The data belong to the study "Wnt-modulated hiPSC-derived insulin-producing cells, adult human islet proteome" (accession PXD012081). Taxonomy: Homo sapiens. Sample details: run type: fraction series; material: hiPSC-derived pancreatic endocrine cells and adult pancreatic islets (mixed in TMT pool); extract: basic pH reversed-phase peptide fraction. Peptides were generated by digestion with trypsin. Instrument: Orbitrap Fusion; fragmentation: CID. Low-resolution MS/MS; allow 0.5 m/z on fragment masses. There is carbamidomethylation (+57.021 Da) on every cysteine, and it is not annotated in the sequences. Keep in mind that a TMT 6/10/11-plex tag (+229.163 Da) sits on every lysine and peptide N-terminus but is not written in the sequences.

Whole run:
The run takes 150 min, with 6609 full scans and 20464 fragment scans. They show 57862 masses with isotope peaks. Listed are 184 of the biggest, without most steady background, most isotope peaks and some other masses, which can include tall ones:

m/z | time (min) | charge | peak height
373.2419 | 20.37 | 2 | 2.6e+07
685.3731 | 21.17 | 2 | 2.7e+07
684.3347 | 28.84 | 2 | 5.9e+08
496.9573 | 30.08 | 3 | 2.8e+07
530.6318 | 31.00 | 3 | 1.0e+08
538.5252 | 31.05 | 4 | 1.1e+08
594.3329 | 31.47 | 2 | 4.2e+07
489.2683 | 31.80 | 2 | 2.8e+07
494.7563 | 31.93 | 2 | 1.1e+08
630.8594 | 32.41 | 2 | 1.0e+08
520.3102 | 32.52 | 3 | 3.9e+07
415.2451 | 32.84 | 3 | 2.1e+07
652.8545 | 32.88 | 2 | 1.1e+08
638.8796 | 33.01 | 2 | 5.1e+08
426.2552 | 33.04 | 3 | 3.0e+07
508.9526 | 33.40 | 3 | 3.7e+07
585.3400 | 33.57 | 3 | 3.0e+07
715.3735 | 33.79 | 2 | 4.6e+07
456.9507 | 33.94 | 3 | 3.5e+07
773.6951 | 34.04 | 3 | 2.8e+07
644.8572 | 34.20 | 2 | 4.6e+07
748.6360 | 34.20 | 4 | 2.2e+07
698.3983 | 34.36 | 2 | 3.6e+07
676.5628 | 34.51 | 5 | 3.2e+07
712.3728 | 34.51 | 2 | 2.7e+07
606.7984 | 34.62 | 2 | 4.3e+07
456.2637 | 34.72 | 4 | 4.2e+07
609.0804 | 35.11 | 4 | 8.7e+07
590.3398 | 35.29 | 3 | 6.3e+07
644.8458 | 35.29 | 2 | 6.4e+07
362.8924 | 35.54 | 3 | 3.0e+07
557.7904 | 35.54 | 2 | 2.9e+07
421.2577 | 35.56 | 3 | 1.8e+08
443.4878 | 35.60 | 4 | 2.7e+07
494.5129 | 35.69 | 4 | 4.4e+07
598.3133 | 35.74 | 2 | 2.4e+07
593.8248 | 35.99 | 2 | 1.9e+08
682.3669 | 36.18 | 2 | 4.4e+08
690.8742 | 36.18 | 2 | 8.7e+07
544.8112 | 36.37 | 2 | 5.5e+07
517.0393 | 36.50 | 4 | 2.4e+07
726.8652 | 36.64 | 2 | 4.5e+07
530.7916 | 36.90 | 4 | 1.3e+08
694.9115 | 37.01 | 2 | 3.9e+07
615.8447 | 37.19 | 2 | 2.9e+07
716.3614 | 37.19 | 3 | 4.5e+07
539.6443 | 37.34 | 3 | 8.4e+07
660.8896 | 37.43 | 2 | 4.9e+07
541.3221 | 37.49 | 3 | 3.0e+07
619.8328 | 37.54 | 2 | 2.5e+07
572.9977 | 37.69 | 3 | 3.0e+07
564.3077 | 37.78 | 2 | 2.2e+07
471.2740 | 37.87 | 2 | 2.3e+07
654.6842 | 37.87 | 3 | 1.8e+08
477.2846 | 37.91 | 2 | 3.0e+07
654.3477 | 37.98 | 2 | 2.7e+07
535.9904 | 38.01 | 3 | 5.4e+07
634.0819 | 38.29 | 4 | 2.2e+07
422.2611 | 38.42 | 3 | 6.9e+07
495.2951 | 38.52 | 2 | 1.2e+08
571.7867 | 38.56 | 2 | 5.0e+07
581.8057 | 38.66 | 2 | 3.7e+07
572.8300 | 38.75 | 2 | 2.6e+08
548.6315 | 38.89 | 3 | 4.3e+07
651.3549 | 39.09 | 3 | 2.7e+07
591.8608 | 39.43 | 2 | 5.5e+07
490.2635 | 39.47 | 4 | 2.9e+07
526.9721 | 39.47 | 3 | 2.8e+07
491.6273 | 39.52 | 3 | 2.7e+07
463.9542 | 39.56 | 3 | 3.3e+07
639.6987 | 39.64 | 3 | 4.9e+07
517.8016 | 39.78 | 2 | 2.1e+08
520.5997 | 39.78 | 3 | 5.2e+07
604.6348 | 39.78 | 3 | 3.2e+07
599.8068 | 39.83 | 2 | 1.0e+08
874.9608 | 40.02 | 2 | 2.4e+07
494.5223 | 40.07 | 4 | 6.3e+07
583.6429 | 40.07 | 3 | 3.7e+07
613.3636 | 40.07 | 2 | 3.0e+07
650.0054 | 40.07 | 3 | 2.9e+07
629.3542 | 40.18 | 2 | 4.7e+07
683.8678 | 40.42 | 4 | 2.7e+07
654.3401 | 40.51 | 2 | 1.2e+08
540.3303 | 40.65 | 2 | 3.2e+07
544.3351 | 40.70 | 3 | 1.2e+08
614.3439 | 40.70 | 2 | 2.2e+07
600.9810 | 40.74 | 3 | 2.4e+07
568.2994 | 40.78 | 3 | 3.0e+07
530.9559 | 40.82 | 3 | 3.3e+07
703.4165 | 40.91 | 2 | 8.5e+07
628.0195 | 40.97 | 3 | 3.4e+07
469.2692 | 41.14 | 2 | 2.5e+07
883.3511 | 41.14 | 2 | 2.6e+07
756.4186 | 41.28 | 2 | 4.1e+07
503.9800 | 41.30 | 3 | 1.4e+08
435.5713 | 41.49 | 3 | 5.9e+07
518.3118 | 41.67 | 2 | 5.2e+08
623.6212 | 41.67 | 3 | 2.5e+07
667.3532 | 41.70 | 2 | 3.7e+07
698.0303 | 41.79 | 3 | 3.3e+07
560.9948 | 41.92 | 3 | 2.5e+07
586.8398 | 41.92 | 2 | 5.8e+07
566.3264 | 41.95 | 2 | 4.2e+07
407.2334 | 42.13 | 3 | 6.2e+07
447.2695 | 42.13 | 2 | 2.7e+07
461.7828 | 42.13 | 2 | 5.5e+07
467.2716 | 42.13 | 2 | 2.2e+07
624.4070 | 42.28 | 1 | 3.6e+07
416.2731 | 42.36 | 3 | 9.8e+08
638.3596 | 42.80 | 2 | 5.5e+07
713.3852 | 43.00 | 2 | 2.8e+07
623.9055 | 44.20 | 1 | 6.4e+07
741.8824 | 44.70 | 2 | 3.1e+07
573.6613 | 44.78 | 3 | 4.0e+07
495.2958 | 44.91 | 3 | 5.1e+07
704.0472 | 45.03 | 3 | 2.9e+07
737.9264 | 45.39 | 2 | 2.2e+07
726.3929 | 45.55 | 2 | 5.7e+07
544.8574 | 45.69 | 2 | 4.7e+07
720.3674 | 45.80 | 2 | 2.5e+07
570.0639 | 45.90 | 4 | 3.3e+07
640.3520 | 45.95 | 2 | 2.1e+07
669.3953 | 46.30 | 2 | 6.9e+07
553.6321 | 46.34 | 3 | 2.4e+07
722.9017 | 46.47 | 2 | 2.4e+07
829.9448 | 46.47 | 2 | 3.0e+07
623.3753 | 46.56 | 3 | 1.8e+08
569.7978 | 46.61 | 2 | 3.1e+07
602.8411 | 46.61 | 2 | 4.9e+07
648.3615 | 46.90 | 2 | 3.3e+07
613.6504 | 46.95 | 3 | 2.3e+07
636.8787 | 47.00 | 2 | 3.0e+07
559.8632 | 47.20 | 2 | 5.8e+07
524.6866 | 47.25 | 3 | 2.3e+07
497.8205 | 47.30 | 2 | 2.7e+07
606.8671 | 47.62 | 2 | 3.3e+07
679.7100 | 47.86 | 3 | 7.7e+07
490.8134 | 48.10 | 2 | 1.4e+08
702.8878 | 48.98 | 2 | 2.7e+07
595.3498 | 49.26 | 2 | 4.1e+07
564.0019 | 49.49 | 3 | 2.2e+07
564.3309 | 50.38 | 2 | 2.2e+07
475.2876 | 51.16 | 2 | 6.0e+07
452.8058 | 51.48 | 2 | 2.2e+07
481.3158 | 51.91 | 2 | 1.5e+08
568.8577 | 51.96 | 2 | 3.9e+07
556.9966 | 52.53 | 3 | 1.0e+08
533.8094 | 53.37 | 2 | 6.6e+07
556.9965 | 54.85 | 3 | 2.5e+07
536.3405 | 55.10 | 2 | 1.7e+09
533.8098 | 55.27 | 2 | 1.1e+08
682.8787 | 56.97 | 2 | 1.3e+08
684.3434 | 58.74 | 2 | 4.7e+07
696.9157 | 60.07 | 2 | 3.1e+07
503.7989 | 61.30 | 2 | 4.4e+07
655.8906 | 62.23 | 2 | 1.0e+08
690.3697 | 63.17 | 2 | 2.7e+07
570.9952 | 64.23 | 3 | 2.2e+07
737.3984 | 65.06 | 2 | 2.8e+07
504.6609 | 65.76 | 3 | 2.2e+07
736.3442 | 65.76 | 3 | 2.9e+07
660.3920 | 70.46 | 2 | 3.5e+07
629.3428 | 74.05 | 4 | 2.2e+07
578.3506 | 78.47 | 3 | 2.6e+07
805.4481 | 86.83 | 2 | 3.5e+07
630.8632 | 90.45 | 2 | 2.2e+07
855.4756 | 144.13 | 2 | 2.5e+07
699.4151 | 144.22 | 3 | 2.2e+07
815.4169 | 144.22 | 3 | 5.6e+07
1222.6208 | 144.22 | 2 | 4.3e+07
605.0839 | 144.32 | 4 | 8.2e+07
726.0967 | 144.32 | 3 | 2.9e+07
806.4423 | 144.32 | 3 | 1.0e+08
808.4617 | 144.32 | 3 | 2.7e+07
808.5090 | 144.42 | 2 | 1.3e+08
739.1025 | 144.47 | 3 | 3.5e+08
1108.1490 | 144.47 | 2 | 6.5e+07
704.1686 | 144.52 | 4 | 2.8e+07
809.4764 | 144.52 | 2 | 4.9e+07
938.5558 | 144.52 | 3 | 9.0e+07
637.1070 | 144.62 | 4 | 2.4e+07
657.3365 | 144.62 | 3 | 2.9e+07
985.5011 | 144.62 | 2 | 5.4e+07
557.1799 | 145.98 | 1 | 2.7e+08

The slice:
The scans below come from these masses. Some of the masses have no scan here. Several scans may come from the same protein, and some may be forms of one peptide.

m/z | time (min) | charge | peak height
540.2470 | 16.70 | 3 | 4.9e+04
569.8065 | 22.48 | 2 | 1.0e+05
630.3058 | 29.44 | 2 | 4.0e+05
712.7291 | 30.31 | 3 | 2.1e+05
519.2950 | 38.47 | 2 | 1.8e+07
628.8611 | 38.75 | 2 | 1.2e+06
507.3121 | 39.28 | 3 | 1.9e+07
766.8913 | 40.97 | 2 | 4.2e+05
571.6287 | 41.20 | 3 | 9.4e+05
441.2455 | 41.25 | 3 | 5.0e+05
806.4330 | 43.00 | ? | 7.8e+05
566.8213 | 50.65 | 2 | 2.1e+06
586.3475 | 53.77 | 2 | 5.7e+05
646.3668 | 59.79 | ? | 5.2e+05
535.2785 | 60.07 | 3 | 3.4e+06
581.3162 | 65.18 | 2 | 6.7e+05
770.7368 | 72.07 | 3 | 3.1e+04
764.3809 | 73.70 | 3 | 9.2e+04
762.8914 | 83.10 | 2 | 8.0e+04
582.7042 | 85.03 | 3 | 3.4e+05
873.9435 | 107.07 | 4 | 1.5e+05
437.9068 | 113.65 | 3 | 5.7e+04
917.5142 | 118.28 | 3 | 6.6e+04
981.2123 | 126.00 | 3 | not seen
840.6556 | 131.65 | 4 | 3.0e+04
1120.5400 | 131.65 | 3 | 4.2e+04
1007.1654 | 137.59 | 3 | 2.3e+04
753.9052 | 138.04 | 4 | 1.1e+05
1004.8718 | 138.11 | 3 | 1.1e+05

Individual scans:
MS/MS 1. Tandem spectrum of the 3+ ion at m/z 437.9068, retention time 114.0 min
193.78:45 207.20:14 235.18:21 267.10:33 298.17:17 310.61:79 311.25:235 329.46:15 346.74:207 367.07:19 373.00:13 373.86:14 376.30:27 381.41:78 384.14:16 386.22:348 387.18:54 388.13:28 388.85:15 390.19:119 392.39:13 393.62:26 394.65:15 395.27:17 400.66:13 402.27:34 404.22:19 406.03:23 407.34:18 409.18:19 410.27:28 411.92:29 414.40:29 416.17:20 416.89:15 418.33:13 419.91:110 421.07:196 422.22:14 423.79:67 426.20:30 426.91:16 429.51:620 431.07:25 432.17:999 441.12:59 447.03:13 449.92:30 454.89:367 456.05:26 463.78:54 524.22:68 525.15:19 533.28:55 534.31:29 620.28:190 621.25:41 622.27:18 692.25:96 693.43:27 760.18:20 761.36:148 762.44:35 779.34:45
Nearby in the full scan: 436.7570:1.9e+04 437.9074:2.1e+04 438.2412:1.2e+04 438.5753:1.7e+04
Peptide: FFPASFPNR
Est. probability: 99%
From: Signal peptide peptidase (HM13, Q8TCT9)
Explained peaks: y4^2+ 267.10 | y5^2+ 310.61 | b4^2+ 346.74 | y3 386.22 | y3 isotope 387.18 | b5^2+ 390.19 | precursor-H2O^3+ 432.17 | b6-H2O^2+ 454.89 | b6^2+ 463.78 | b2 524.22 | b2 isotope 525.15 | y4 533.28 | y5 620.28 | b4 692.25 | b4 isotope 693.43 | b5-H2O 761.36 | b5-H2O isotope 762.44 | b5 779.34

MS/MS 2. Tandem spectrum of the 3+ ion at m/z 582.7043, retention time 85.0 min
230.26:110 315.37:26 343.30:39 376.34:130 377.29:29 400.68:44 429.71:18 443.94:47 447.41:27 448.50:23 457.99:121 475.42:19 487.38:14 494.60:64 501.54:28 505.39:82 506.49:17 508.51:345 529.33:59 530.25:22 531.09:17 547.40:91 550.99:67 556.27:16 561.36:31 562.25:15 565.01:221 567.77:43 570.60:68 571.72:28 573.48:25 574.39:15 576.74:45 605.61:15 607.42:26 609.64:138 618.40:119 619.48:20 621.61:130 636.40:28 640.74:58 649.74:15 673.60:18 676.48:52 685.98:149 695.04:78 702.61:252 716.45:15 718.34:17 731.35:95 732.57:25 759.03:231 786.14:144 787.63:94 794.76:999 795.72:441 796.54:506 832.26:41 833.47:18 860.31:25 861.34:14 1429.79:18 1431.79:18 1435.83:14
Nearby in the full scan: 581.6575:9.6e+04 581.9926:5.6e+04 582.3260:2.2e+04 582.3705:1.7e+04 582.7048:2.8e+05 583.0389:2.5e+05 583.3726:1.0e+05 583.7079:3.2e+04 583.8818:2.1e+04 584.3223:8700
Peptide: LGEKEILEK
Est. probability: 99%
From: Actin-histidine N-methyltransferase (SETD3, Q86TU7)
Explained peaks: a1 315.37 | b1 343.30 | y1 376.34 | y1 isotope 377.29 | y2 505.39 | y2 isotope 506.49 | b5^2+ 508.51 | b3 529.33 | b3 isotope 530.25 | b6^2+ 565.01 | precursor-H2O^3+ 576.74 | y6^2+ 609.64 | y3 618.40 | y3 isotope 619.48 | b7^2+ 621.61 | b8^2+ 685.98 | y8^2+ 702.61 | y4 731.35

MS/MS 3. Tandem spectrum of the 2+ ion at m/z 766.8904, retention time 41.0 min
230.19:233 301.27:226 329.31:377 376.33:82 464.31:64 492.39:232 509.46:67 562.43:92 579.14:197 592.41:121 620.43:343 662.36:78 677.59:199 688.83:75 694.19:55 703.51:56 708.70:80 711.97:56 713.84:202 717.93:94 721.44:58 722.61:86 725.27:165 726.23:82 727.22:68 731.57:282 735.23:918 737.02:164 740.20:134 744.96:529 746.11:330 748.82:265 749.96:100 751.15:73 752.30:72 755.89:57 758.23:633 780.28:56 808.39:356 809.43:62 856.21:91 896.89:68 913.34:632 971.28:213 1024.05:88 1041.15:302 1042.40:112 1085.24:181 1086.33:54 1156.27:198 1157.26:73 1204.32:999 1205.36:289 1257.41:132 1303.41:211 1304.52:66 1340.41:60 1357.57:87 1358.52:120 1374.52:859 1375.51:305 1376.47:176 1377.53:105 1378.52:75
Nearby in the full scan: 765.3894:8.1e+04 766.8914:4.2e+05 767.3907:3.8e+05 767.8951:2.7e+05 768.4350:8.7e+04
Peptide: VYQGMYNATTR
Est. probability: 99%
From: Aflatoxin B1 aldehyde reductase member 2 (AKR7A2, O43488)
Explained peaks: a1 301.27 | b1 329.31 | a2 464.31 | b2 492.39 | y5 562.43 | a3 592.41 | b3 620.43 | y6 725.27 | y6 isotope 726.23 | precursor-H2O^2+ 758.23 | a5 780.28 | b5 808.39 | b5 isotope 809.43 | y7 856.21 | y8 913.34 | b6 971.28 | y9 1041.15 | b7 1085.24 | b7 isotope 1086.33 | b8 1156.27 | b8 isotope 1157.26 | y10 1204.32 | y10 isotope 1205.36 | b9 1257.41 | b10-H2O 1340.41 | b10 1358.52

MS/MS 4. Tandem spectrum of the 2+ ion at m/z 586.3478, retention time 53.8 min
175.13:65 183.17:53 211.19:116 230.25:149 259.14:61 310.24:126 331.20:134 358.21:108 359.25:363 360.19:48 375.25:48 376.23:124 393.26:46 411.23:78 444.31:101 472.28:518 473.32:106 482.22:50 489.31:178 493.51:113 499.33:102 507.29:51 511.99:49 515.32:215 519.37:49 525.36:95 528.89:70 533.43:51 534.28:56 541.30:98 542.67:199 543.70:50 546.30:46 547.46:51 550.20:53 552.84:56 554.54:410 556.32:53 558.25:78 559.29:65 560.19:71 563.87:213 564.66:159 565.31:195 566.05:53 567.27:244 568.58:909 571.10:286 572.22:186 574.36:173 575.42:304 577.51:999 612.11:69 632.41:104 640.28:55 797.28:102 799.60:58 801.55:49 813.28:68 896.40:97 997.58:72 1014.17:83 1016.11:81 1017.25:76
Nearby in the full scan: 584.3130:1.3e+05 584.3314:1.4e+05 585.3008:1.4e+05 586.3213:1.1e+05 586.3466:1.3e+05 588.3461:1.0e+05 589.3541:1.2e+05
Peptide: ELDPIVTR
Est. probability: 75%
Other possibilities: EIDPIVTR (15%)
Mass alone cannot separate the I and L versions.
From: Laminin subunit alpha-1 (LAMA1, P25391) (or a close relative)
Explained peaks (best match): y1 175.13 | y2-NH3 259.14 | a1 331.20 | y3-NH3 358.21 | b1 359.25 | b1 isotope 360.19 | y3 375.25 | a2 444.31 | b2 472.28 | b2 isotope 473.32 | y5-H2O 567.27 | precursor-H2O^2+ 577.51 | b5 797.28 | b6 896.40 | b7 997.58

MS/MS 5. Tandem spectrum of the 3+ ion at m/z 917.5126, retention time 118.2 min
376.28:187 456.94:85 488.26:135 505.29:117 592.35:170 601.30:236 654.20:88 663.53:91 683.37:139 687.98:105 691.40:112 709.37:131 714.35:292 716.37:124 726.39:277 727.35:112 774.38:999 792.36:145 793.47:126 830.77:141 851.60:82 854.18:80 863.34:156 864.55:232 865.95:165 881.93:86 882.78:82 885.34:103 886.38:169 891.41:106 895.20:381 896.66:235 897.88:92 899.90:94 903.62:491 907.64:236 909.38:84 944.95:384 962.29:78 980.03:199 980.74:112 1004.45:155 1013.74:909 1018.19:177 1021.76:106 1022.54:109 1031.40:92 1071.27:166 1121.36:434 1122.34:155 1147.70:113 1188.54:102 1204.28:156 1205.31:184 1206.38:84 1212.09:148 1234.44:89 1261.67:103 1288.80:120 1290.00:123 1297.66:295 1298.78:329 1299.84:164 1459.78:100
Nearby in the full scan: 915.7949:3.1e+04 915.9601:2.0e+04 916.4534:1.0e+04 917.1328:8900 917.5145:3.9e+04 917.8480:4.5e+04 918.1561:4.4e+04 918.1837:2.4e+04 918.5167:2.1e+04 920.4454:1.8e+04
Peptide: VEEESITKGDLEVATVSEK
Est. probability: 99%
From: a variant or close relative of CAP-Gly domain-containing linker protein 1 (CLIP1, P30622)
Explained peaks: y1 376.28 | y2-NH3 488.26 | y2 505.29 | y3 592.35 | b8^2+ 687.98 | y4 691.40 | b4 or b9^2+ 716.37 | b10^2+ 774.38 | y5 792.36 | b11^2+ 830.77 | y6 863.34 | b12^2+ 895.20 | b13^2+ 944.95 | y7 962.29 | b14^2+ 980.03 | y15^2+ 1018.19 | b16-H2O^2+ 1071.27 | b18^2+ 1188.54 | y18^2+ 1212.09

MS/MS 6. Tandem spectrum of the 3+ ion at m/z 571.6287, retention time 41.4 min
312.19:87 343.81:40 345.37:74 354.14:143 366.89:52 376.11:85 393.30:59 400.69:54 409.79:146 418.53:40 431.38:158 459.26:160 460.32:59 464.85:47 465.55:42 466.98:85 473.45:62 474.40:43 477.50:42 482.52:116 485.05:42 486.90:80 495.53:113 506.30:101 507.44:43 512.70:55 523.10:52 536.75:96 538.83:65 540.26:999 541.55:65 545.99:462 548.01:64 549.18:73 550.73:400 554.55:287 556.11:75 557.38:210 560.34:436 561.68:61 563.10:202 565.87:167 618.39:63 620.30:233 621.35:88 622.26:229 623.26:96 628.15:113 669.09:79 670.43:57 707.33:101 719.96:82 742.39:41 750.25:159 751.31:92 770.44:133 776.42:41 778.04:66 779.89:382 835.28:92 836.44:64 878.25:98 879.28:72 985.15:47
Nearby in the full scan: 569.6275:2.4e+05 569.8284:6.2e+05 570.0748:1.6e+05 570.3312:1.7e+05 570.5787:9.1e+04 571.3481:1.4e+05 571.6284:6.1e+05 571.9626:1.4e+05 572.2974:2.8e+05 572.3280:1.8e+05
Peptide: YLNSQQQYFHR
Est. probability: 99%
From: Nuclear factor related to kappa-B-binding protein (NFRKB, Q6P4R8)
Explained peaks: y2 312.19 | y5^2+ 376.11 | b1 393.30 | y3 459.26 | y3 isotope 460.32 | b6^2+ 482.52 | b2 506.30 | b2 isotope 507.44 | b7^2+ 545.99 | precursor-H2O^3+ 565.87 | b3 620.30 | b3 isotope 621.35 | y4 622.26 | y4 isotope 623.26 | b4 707.33 | y5 750.25 | y5 isotope 751.31 | b5 835.28 | b5 isotope 836.44 | y6 878.25

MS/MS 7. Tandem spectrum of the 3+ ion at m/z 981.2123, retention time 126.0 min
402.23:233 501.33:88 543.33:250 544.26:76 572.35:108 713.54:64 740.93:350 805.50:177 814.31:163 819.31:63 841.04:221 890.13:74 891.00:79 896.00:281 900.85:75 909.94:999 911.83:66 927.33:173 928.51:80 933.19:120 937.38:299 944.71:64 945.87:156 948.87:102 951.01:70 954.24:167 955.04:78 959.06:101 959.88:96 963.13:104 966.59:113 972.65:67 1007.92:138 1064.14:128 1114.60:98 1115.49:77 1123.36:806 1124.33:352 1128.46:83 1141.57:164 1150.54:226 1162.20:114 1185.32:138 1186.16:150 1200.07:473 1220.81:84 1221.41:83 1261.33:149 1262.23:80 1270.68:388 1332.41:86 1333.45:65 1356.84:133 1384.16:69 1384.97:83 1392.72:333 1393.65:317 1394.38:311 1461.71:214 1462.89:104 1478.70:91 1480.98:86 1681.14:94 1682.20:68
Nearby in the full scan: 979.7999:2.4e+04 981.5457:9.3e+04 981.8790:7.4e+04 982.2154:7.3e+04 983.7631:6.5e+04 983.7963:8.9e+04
Peptide: GDVASCNTQVAEKPVLTAVPGITR
Est. probability: 99%
From: Zinc finger CCCH domain-containing protein 11A (ZC3H11A, O75152)
Explained peaks: b2 402.23 | b3 501.33 | y5 543.33 | y5 isotope 544.26 | b4 572.35 | y12^2+ 740.93 | y13^2+ 805.50 | y8 814.31 | b6 819.31 | y14^2+ 841.04 | y15^2+ 891.00 | b13-H2O^2+ 900.85 | b13^2+ 909.94 | y9 927.33 | y9 isotope 928.51 | b7 933.19 | y16^2+ 954.24 | b15^2+ 1007.92 | y11 1123.36 | y11 isotope 1124.33 | b18-H2O^2+ 1141.57 | b18^2+ 1150.54 | b9 1162.20 | y20^2+ 1185.32 | b19^2+ 1200.07 | y21^2+ 1221.41 | b10 1261.33 | b10 isotope 1262.23 | y22^2+ 1270.68 | b11 1332.41 | b11 isotope 1333.45 | b23^2+ 1384.16 | b12 1461.71 | b12 isotope 1462.89 | y12 1480.98

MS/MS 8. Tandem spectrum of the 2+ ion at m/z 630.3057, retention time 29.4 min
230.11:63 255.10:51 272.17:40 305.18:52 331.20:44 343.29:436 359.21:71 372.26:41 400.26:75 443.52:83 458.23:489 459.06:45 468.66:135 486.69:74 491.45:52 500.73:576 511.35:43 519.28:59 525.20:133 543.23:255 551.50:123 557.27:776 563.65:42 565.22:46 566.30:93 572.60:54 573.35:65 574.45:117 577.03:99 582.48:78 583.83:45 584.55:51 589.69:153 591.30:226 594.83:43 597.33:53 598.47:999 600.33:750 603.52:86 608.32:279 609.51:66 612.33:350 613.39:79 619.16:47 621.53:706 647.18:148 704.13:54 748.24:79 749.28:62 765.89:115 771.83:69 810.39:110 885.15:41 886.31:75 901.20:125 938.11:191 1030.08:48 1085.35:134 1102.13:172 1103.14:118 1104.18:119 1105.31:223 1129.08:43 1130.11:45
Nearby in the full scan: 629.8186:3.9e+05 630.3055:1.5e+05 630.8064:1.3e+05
Peptide: ECQYQFR
Est. probability: 90%
From: Protein Wnt-5a (WNT5A, P41221) (or a close relative)
Explained peaks: a1 331.20 | b1 359.21 | b2 519.28 | a3 619.16 | precursor-H2O^2+ 621.53 | b3 647.18 | b4 810.39 | y6 901.20 | b5 938.11 | b6 1085.35

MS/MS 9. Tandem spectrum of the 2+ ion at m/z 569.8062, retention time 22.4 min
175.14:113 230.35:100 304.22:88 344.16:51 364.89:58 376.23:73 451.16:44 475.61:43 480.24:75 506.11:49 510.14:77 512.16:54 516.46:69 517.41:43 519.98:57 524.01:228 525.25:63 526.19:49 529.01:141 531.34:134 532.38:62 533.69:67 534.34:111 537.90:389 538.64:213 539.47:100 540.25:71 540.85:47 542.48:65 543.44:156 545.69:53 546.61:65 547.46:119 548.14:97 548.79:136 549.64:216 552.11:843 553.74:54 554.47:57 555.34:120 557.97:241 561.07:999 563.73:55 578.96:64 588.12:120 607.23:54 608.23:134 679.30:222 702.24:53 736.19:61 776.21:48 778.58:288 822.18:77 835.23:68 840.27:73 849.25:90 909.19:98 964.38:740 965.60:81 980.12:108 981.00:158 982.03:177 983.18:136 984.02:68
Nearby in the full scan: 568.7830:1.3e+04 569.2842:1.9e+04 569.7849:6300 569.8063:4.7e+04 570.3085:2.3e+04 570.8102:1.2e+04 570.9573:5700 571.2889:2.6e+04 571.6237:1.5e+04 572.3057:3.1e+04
Peptide: SYQAVADR
Est. probability: 99%
From: Cytosolic endo-beta-N-acetylglucosaminidase (ENGASE, Q8NFI3)
Explained peaks: y1 175.14 | y3-NH3 344.16 | b2 480.24 | y5 531.34 | y5 isotope 532.38 | precursor-H2O^2+ 561.07 | b3 608.23 | b4 679.30 | b5 778.58 | b6 849.25 | b7 964.38

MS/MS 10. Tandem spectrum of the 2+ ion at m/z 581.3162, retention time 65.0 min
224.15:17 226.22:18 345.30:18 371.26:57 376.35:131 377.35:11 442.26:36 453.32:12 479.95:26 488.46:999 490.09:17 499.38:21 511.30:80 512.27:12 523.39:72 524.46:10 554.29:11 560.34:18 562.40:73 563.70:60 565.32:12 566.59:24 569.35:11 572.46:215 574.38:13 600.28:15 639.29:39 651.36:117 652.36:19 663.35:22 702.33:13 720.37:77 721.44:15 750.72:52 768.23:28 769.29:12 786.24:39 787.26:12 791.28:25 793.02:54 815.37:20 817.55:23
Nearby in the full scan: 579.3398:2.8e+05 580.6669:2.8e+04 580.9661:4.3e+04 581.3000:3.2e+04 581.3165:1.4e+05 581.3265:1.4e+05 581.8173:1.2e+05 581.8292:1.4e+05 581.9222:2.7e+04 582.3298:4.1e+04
Peptide: YFVFNSR
Est. probability: 55%
Other possibilities: QSM[+15.9949]AGIPGR (5%)
The evidence is split between these peptides.
From: Sodium-coupled neutral amino acid transporter 4 (SLC38A4, Q969I6), if the peptide is right
Explained peaks (best match): y3 376.35 | y3 isotope 377.35 | precursor-H2O^2+ 572.46 | b3 639.29

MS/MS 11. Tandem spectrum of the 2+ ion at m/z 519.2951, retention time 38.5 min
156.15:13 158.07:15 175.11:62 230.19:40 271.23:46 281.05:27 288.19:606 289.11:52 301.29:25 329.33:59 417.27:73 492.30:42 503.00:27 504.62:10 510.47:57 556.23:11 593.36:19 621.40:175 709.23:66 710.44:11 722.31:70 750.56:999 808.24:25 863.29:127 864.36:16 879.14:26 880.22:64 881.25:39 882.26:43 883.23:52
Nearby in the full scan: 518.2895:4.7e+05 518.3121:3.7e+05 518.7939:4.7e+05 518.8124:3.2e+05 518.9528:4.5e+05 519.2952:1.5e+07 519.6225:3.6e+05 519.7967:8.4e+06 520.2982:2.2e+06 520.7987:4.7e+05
Peptide: unidentified

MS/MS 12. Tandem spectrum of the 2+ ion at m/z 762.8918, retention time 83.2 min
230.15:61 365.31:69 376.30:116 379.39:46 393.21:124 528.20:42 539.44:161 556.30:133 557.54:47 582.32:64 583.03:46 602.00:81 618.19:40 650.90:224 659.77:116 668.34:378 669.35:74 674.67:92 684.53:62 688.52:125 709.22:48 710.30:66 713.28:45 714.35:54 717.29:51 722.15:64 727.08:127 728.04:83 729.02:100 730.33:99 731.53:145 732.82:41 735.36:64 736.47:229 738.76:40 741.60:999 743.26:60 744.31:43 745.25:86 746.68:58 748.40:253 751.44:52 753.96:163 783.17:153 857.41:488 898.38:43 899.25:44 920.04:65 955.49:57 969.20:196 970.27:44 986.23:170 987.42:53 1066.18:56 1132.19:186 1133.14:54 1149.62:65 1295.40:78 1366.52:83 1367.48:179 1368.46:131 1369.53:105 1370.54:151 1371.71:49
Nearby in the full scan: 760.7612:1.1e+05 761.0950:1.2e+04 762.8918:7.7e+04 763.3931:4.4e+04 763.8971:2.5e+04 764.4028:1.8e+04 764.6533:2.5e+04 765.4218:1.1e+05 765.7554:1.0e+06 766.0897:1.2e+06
Peptide: YYWDEYK
Est. probability: 99%
From: E3 ubiquitin-protein ligase RNF123 (RNF123, Q5XPI4)
Explained peaks: a1 365.31 | y1 376.30 | b1 393.21 | a2 528.20 | y2 539.44 | b2 556.30 | y3 668.34 | y3 isotope 669.35 | a3 714.35 | precursor-H2O^2+ 753.96 | y4 783.17 | b4 857.41 | b5 986.23 | b5 isotope 987.42 | b6 1149.62

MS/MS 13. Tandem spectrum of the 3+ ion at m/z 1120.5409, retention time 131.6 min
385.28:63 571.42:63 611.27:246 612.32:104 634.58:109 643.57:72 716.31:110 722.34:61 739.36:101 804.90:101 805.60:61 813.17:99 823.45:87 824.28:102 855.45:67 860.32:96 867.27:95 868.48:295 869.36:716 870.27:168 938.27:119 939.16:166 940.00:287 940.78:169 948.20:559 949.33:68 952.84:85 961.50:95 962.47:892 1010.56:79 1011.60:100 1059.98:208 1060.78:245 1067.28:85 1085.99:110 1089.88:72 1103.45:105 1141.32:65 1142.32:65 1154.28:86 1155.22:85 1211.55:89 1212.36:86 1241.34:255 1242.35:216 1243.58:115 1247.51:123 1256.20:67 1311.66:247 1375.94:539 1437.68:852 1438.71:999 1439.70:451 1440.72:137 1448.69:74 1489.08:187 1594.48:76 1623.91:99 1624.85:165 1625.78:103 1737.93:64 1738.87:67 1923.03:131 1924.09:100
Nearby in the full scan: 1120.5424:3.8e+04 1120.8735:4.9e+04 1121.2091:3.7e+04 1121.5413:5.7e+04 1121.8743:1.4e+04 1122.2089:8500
Peptide: LLVSCHSDGSYCQWPVSSEAQQPEPLR
Est. probability: 99%
From: LLGL scribble cell polarity complex component 2 (LLGL2, Q6P1M3)
Explained peaks: y3 385.28 | b8^2+ 571.42 | y5 611.27 | y5 isotope 612.32 | b10^2+ 643.57 | y6-NH3 722.34 | y6 739.36 | b12^2+ 804.90 | b13-NH3^2+ or b13-H2O^2+ 860.32 | y7 867.27 | b13^2+ 869.36 | y8 938.27 | b14-H2O^2+ 952.84 | b15^2+ 1010.56 | b16^2+ 1059.98 | y9 1067.28 | b17^2+ 1103.45 | b8 1141.32 | y10 1154.28 | y11 1241.34 | y11 isotope 1242.35 | b20^2+ 1247.51 | y13 1437.68 | b11 1448.69 | y14 1623.91 | b14 1923.03 | b14 isotope 1924.09

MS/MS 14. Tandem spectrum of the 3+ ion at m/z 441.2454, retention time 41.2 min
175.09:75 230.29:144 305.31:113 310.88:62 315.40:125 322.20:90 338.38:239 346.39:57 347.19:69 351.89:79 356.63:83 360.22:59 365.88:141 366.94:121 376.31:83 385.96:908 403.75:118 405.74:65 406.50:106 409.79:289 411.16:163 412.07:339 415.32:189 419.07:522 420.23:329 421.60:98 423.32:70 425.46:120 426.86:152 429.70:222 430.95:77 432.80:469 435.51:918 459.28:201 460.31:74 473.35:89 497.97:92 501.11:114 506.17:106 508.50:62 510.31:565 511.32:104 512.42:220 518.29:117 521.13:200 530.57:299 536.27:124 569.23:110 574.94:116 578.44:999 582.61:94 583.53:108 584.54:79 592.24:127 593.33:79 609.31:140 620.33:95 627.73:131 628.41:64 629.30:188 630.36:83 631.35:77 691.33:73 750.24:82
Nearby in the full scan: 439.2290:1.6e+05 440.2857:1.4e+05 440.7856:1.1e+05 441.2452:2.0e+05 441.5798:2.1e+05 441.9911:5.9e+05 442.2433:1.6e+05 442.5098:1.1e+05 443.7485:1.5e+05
Peptide: YQATGLHFR
Est. probability: 99%
From: Ras GTPase-activating-like protein IQGAP3 (IQGAP3, Q86VI3)
Explained peaks: y1 175.09 | y3^2+ 230.29 | y5^2+ 315.40 | y2 322.20 | b4^2+ 347.19 | y6^2+ 365.88 | b6-H2O^2+ 423.32 | precursor-H2O^3+ 435.51 | y3 459.28 | y3 isotope 460.31 | b2 521.13 | b3 592.24 | y5 629.30 | y5 isotope 630.36 | b5 750.24

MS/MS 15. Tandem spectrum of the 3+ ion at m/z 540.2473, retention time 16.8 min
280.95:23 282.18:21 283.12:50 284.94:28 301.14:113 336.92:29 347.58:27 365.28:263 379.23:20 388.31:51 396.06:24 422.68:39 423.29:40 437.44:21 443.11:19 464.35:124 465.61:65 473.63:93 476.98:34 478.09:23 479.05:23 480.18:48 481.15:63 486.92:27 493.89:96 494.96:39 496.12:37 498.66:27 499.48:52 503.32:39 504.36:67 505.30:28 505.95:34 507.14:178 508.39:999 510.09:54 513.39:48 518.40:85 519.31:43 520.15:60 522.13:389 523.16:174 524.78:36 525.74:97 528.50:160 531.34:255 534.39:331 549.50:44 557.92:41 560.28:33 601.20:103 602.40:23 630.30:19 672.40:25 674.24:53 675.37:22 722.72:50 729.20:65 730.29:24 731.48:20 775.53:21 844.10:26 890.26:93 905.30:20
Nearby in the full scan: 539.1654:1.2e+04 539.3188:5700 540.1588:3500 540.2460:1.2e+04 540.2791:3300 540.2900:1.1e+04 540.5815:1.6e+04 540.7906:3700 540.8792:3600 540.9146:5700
Peptide: CLGNTDGAHCER
Est. probability: 99%
From: Laminin subunit alpha-1 (LAMA1, P25391)
Explained peaks: y4^2+ 301.14 | y6^2+ 365.28 | y7^2+ 422.68 | y8^2+ 473.63 | b2 503.32 | precursor-H2O^3+ 534.39 | b3 560.28 | y4 601.20 | b4 674.24 | b4 isotope 675.37 | b11^2+ 722.72 | y6 729.20 | y6 isotope 730.29 | b6 890.26

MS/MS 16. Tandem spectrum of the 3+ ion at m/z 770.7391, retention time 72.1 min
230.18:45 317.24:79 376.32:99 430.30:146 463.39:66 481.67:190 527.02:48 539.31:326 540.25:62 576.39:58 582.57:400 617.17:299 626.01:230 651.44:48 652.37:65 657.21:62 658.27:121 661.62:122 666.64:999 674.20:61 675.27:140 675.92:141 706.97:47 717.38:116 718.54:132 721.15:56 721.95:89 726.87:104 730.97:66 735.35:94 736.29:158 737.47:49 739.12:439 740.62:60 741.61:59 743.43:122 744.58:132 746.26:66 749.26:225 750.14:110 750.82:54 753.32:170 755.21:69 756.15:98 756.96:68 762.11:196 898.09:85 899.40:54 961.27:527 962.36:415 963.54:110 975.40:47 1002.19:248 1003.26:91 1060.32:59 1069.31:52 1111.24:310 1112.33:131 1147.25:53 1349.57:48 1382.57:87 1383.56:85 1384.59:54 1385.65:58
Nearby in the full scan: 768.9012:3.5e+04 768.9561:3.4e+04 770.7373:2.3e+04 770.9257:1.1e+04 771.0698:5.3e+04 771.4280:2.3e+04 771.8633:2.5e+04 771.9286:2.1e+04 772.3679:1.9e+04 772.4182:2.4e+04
Peptide: YFETQHQSVPQCLSK
Est. probability: 70%
From: Vezatin (VEZT, Q9HBM0), if the peptide is right
Explained peaks: y1 376.32 | y2 463.39 | y3 576.39 | b7^2+ 582.57 | b8^2+ 626.01 | b3-H2O 651.44 | b9-H2O^2+ 666.64 | b9^2+ 675.27 | y10^2+ 706.97 | y4-H2O 718.54 | y4 736.29 | y4 isotope 737.47 | y11-H2O^2+ 762.11 | y6 961.27 | y6 isotope 962.36 | b9 1349.57

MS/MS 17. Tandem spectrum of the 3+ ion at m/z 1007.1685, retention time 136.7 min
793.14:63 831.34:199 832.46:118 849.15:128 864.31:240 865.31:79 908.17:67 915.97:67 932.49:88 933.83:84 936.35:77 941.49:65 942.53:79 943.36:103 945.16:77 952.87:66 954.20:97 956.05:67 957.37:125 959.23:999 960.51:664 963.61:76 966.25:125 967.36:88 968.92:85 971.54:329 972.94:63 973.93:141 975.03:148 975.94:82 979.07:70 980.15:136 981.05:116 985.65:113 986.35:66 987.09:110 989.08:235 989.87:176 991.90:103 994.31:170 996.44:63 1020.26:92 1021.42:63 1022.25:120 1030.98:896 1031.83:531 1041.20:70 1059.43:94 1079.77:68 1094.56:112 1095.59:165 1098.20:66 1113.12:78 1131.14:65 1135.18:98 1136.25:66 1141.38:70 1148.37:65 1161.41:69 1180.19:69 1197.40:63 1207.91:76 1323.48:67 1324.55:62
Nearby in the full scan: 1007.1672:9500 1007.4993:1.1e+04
Peptide: SGTQDIQPGPLFNN[+0.9840]NADGVATDITSTR
Est. probability: 15%
Other possibilities: SGTQDIQPGPLFN[+0.9840]NNADGVATDITSTR (15%); SGTQDIQPGPLFNNN[+0.9840]ADGVATDITSTR (15%); SGTQDIQPGPLFNNNADGVATDITSTR selected as M+1 (10%)
From: Zinc finger CCCH-type antiviral protein 1 (ZC3HAV1, Q7Z2W4), if the peptide is right
Explained peaks (best match): b6 831.34 | b6 isotope 832.46 | y16^2+ 849.15 | y8 864.31 | y8 isotope 865.31 | b7-H2O 941.49 | y18^2+ 954.20 | b7 959.23 | y10 or b18-H2O^2+ 1020.26 | y20^2+ 1030.98

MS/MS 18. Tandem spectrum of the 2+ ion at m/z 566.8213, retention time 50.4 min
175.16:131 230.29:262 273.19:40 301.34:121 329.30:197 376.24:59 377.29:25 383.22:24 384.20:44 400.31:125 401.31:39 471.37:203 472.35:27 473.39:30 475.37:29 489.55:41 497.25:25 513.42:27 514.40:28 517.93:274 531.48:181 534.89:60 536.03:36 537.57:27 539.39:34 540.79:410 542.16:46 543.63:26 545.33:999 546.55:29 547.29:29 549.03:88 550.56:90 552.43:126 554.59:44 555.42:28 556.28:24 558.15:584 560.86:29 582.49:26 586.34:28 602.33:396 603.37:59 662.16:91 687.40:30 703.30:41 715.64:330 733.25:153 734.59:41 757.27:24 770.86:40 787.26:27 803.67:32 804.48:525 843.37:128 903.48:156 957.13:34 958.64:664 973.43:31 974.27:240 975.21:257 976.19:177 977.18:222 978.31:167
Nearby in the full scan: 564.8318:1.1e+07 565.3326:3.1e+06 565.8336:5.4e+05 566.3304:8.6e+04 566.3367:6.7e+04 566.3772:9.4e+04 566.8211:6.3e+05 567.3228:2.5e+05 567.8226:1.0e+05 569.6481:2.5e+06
Peptide: VAAMLQDR
Est. probability: 99%
From: 17-beta-hydroxysteroid dehydrogenase type 2 (HSD17B2, P37059)
Explained peaks: y1 175.16 | y2-NH3 273.19 | a1 301.34 | b1 329.30 | b2 400.31 | b3 471.37 | b3 isotope 472.35 | y4-H2O 513.42 | y4-NH3 514.40 | y4 531.48 | precursor-H2O^2+ 558.15 | b4 602.33 | b4 isotope 603.37 | y5 662.16 | b5 715.64 | y6 733.25 | y7 804.48 | b6 843.37 | b7 958.64

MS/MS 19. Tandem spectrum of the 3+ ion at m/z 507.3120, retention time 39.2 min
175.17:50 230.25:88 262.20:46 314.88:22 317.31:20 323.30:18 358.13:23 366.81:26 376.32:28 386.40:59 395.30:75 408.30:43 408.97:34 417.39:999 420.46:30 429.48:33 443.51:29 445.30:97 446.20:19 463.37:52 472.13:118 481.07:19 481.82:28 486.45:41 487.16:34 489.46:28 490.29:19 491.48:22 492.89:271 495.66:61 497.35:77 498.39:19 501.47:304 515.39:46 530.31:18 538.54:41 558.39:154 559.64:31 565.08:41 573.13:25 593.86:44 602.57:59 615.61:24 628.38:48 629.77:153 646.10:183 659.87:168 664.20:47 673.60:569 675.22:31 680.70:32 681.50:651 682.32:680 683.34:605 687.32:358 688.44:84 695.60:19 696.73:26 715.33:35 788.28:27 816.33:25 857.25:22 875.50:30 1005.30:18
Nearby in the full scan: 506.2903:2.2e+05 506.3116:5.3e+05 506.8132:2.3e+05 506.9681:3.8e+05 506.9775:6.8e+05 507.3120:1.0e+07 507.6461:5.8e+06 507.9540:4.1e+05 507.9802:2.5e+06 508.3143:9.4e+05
Peptide: SQLETSLKR
Est. probability: 99%
From: Aflatoxin B1 aldehyde reductase member 2 (AKR7A2, O43488) (or a close relative)
Explained peaks: y1 175.17 | b1 317.31 | y4^2+ 366.81 | y5^2+ or a2 417.39 | b2 445.30 | b2 isotope 446.20 | y6^2+ 481.82 | precursor-H2O^3+ 501.47 | y2-NH3 515.39 | y7^2+ 538.54 | b3 558.39 | y8^2+ 602.57 | b8^2+ 673.60 | b4 687.32 | b4 isotope 688.44 | b6 875.50

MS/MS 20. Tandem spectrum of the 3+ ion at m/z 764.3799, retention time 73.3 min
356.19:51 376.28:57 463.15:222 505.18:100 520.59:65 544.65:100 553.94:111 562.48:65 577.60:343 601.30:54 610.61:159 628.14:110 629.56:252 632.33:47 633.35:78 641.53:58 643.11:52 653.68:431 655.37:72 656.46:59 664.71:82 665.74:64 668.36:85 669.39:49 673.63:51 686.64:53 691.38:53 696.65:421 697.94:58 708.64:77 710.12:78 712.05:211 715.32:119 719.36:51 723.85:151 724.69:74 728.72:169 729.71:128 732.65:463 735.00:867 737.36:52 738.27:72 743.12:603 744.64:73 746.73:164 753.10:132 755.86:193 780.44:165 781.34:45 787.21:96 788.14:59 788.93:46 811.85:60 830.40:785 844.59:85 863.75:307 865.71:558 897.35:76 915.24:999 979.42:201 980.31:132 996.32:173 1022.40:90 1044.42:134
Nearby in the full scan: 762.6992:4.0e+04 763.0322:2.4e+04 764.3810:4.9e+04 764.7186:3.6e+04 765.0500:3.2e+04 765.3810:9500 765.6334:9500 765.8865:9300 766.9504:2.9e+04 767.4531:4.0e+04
Peptide: CGSGPVHISGQHLVAVEEDA
Est. probability: 99%
From: Nucleophosmin (NPM1, P06748)
Explained peaks: y4 463.15 | b14^3+ or b9-H2O^2+ 553.94 | b15^3+ 577.60 | b16^3+ 610.61 | y12^2+ 628.14 | y6 633.35 | b17^3+ 653.68 | b11^2+ 655.37 | b18^3+ 696.65 | b12^2+ 723.85 | b19^3+ 735.00 | y14^2+ 753.10 | b13^2+ 780.44 | b6 787.21 | b6 isotope 788.14 | b14^2+ 830.40 | b15^2+ 865.71 | b16^2+ 915.24 | b17^2+ 979.42 | b18^2+ 1044.42

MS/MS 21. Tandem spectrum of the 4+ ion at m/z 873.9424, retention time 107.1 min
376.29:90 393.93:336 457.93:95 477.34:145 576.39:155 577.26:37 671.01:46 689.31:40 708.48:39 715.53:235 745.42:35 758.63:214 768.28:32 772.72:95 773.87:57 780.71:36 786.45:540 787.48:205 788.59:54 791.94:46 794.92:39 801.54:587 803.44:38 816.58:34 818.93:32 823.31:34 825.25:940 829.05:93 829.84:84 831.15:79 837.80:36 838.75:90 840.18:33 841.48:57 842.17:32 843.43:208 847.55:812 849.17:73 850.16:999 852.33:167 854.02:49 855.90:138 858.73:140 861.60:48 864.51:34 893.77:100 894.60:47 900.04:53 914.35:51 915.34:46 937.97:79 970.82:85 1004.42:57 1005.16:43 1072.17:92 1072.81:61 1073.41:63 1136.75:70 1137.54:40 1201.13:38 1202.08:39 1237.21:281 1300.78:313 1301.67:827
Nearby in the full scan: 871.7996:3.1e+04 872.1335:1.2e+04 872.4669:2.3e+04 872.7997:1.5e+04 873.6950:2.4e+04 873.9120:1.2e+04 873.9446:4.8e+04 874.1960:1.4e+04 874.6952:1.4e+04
Peptide: unassigned

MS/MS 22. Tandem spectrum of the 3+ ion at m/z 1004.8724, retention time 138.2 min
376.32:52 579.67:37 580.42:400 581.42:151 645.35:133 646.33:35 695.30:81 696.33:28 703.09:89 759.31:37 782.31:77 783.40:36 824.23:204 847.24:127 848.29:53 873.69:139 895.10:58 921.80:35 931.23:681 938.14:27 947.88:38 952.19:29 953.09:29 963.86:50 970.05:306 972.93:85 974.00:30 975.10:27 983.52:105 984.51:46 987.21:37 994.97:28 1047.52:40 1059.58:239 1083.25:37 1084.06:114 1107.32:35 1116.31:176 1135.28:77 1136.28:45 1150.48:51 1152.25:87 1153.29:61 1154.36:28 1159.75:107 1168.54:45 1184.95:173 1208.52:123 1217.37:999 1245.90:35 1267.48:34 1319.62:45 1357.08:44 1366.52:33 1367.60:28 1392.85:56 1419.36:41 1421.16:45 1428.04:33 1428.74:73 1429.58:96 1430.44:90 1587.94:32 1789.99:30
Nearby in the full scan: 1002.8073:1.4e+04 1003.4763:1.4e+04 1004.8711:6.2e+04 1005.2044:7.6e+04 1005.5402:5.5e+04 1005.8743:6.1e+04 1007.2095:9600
Peptide: ATQDSDTVKLEVDQELSN[+0.9840]GFK
Est. probability: 98%
From: Torsin-1A-interacting protein 1 (TOR1AIP1, Q5JTV8)
Explained peaks: y1 376.32 | y3 580.42 | y3 isotope 581.42 | b4 645.35 | b4 isotope 646.33 | y4 695.30 | y4 isotope 696.33 | b9^2+ 703.09 | b10^2+ 759.31 | y5 782.31 | y5 isotope 783.40 | b11^2+ 824.23 | b6 847.24 | b6 isotope 848.29 | b12^2+ 873.69 | b13^2+ 931.23 | y13^2+ 983.52 | b14^2+ 994.97 | b8 1047.52 | b15^2+ 1059.58 | y15^2+ 1084.06 | b16^2+ 1116.31 | b17-H2O^2+ 1150.48 | y8 1152.25 | y8 isotope 1153.29 | b17^2+ 1159.75 | y17^2+ 1184.95 | b18-NH3^2+ or b18-H2O^2+ 1208.52 | b18^2+ 1217.37 | y9 1267.48 | y10 1366.52 | y10 isotope 1367.60

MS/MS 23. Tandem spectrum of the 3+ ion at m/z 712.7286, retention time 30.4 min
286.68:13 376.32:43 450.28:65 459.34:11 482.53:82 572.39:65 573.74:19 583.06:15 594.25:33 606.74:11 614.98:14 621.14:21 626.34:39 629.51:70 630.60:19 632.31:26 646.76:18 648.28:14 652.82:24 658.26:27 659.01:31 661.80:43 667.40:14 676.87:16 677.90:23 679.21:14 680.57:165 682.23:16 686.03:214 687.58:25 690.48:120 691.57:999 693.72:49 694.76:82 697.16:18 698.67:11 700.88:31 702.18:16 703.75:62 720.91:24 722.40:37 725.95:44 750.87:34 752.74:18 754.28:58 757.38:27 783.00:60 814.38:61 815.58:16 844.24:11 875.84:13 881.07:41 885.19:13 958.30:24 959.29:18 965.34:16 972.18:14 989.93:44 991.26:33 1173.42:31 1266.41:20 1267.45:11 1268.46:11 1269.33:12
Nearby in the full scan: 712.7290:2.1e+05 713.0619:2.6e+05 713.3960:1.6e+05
Peptide: KM[+15.9949]NDSNSAGAGGPVK
Est. probability: 99%
From: Ras-related protein Rab-8B (RAB8B, Q92930)
Explained peaks: y1 376.32 | b4^2+ 482.53 | y3 572.39 | b7^2+ 626.34 | y4 629.51 | y4 isotope 630.60 | b8-H2O^2+ 652.82 | b8^2+ 661.80 | b9^2+ 690.48 | b10^2+ 725.95 | b11^2+ 754.28 | y6 757.38 | b12^2+ 783.00 | y7 814.38 | y7 isotope 815.58 | b14^2+ 881.07

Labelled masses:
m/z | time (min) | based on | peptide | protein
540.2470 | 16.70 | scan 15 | CLGNTDGAHCER | LAMA1
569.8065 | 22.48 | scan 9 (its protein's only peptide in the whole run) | SYQAVADR | ENGASE (rests on one peptide)
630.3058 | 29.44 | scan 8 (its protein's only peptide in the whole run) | ECQYQFR | WNT5A (or a close relative) (rests on one peptide)
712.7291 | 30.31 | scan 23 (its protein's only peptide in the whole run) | KM[+15.9949]NDSNSAGAGGPVK | RAB8B (rests on one peptide)
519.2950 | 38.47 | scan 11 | not assigned | -
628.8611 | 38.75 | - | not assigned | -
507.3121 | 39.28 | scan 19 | SQLETSLKR | AKR7A2 (or a close relative)
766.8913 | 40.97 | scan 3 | VYQGMYNATTR | AKR7A2
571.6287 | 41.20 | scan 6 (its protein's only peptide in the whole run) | YLNSQQQYFHR | NFRKB (rests on one peptide)
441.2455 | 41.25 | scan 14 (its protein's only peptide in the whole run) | YQATGLHFR | IQGAP3 (rests on one peptide)
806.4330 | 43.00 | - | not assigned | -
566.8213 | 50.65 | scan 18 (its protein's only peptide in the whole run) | VAAMLQDR | HSD17B2 (rests on one peptide)
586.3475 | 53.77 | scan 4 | ELDPIVTR (I or L uncertain) | LAMA1 (or a close relative)
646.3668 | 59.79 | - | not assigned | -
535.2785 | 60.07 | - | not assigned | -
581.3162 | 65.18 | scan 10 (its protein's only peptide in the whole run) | YFVFNSR (uncertain) | SLC38A4, if the peptide is right (rests on one peptide)
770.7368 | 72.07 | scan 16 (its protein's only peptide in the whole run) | YFETQHQSVPQCLSK (uncertain) | VEZT, if the peptide is right (rests on one peptide)
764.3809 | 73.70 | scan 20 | CGSGPVHISGQHLVAVEEDA | NPM1
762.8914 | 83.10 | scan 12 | YYWDEYK | RNF123
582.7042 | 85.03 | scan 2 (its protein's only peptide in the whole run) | LGEKEILEK | SETD3 (rests on one peptide)
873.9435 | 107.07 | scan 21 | not assigned | -
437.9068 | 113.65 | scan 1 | FFPASFPNR | HM13
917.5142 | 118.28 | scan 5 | VEEESITKGDLEVATVSEK | a variant or close relative of CLIP1
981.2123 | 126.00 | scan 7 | GDVASCNTQVAEKPVLTAVPGITR | ZC3H11A
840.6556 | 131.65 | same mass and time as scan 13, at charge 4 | LLVSCHSDGSYCQWPVSSEAQQPEPLR | LLGL2
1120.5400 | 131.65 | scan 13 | LLVSCHSDGSYCQWPVSSEAQQPEPLR | LLGL2
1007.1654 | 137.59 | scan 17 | SGTQDIQPGPLFNN[+0.9840]NADGVATDITSTR (only a guess) | ZC3HAV1, if the peptide is right
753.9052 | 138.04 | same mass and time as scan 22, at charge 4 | ATQDSDTVKLEVDQELSN[+0.9840]GFK | TOR1AIP1
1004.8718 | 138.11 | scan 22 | ATQDSDTVKLEVDQELSN[+0.9840]GFK | TOR1AIP1

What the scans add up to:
- Scans 3 and 19: 2 peptides of Aflatoxin B1 aldehyde reductase member 2 (AKR7A2, O43488). These scans cover residues 121-129 and 195-205 of its 359 residues. 1 of the peptides could also come from a close relative.
- Scans 4 and 15: 2 peptides of Laminin subunit alpha-1 (LAMA1, P25391). These scans cover residues 248-255 and 873-884 of its 3075 residues. 1 of the peptides could also come from a close relative.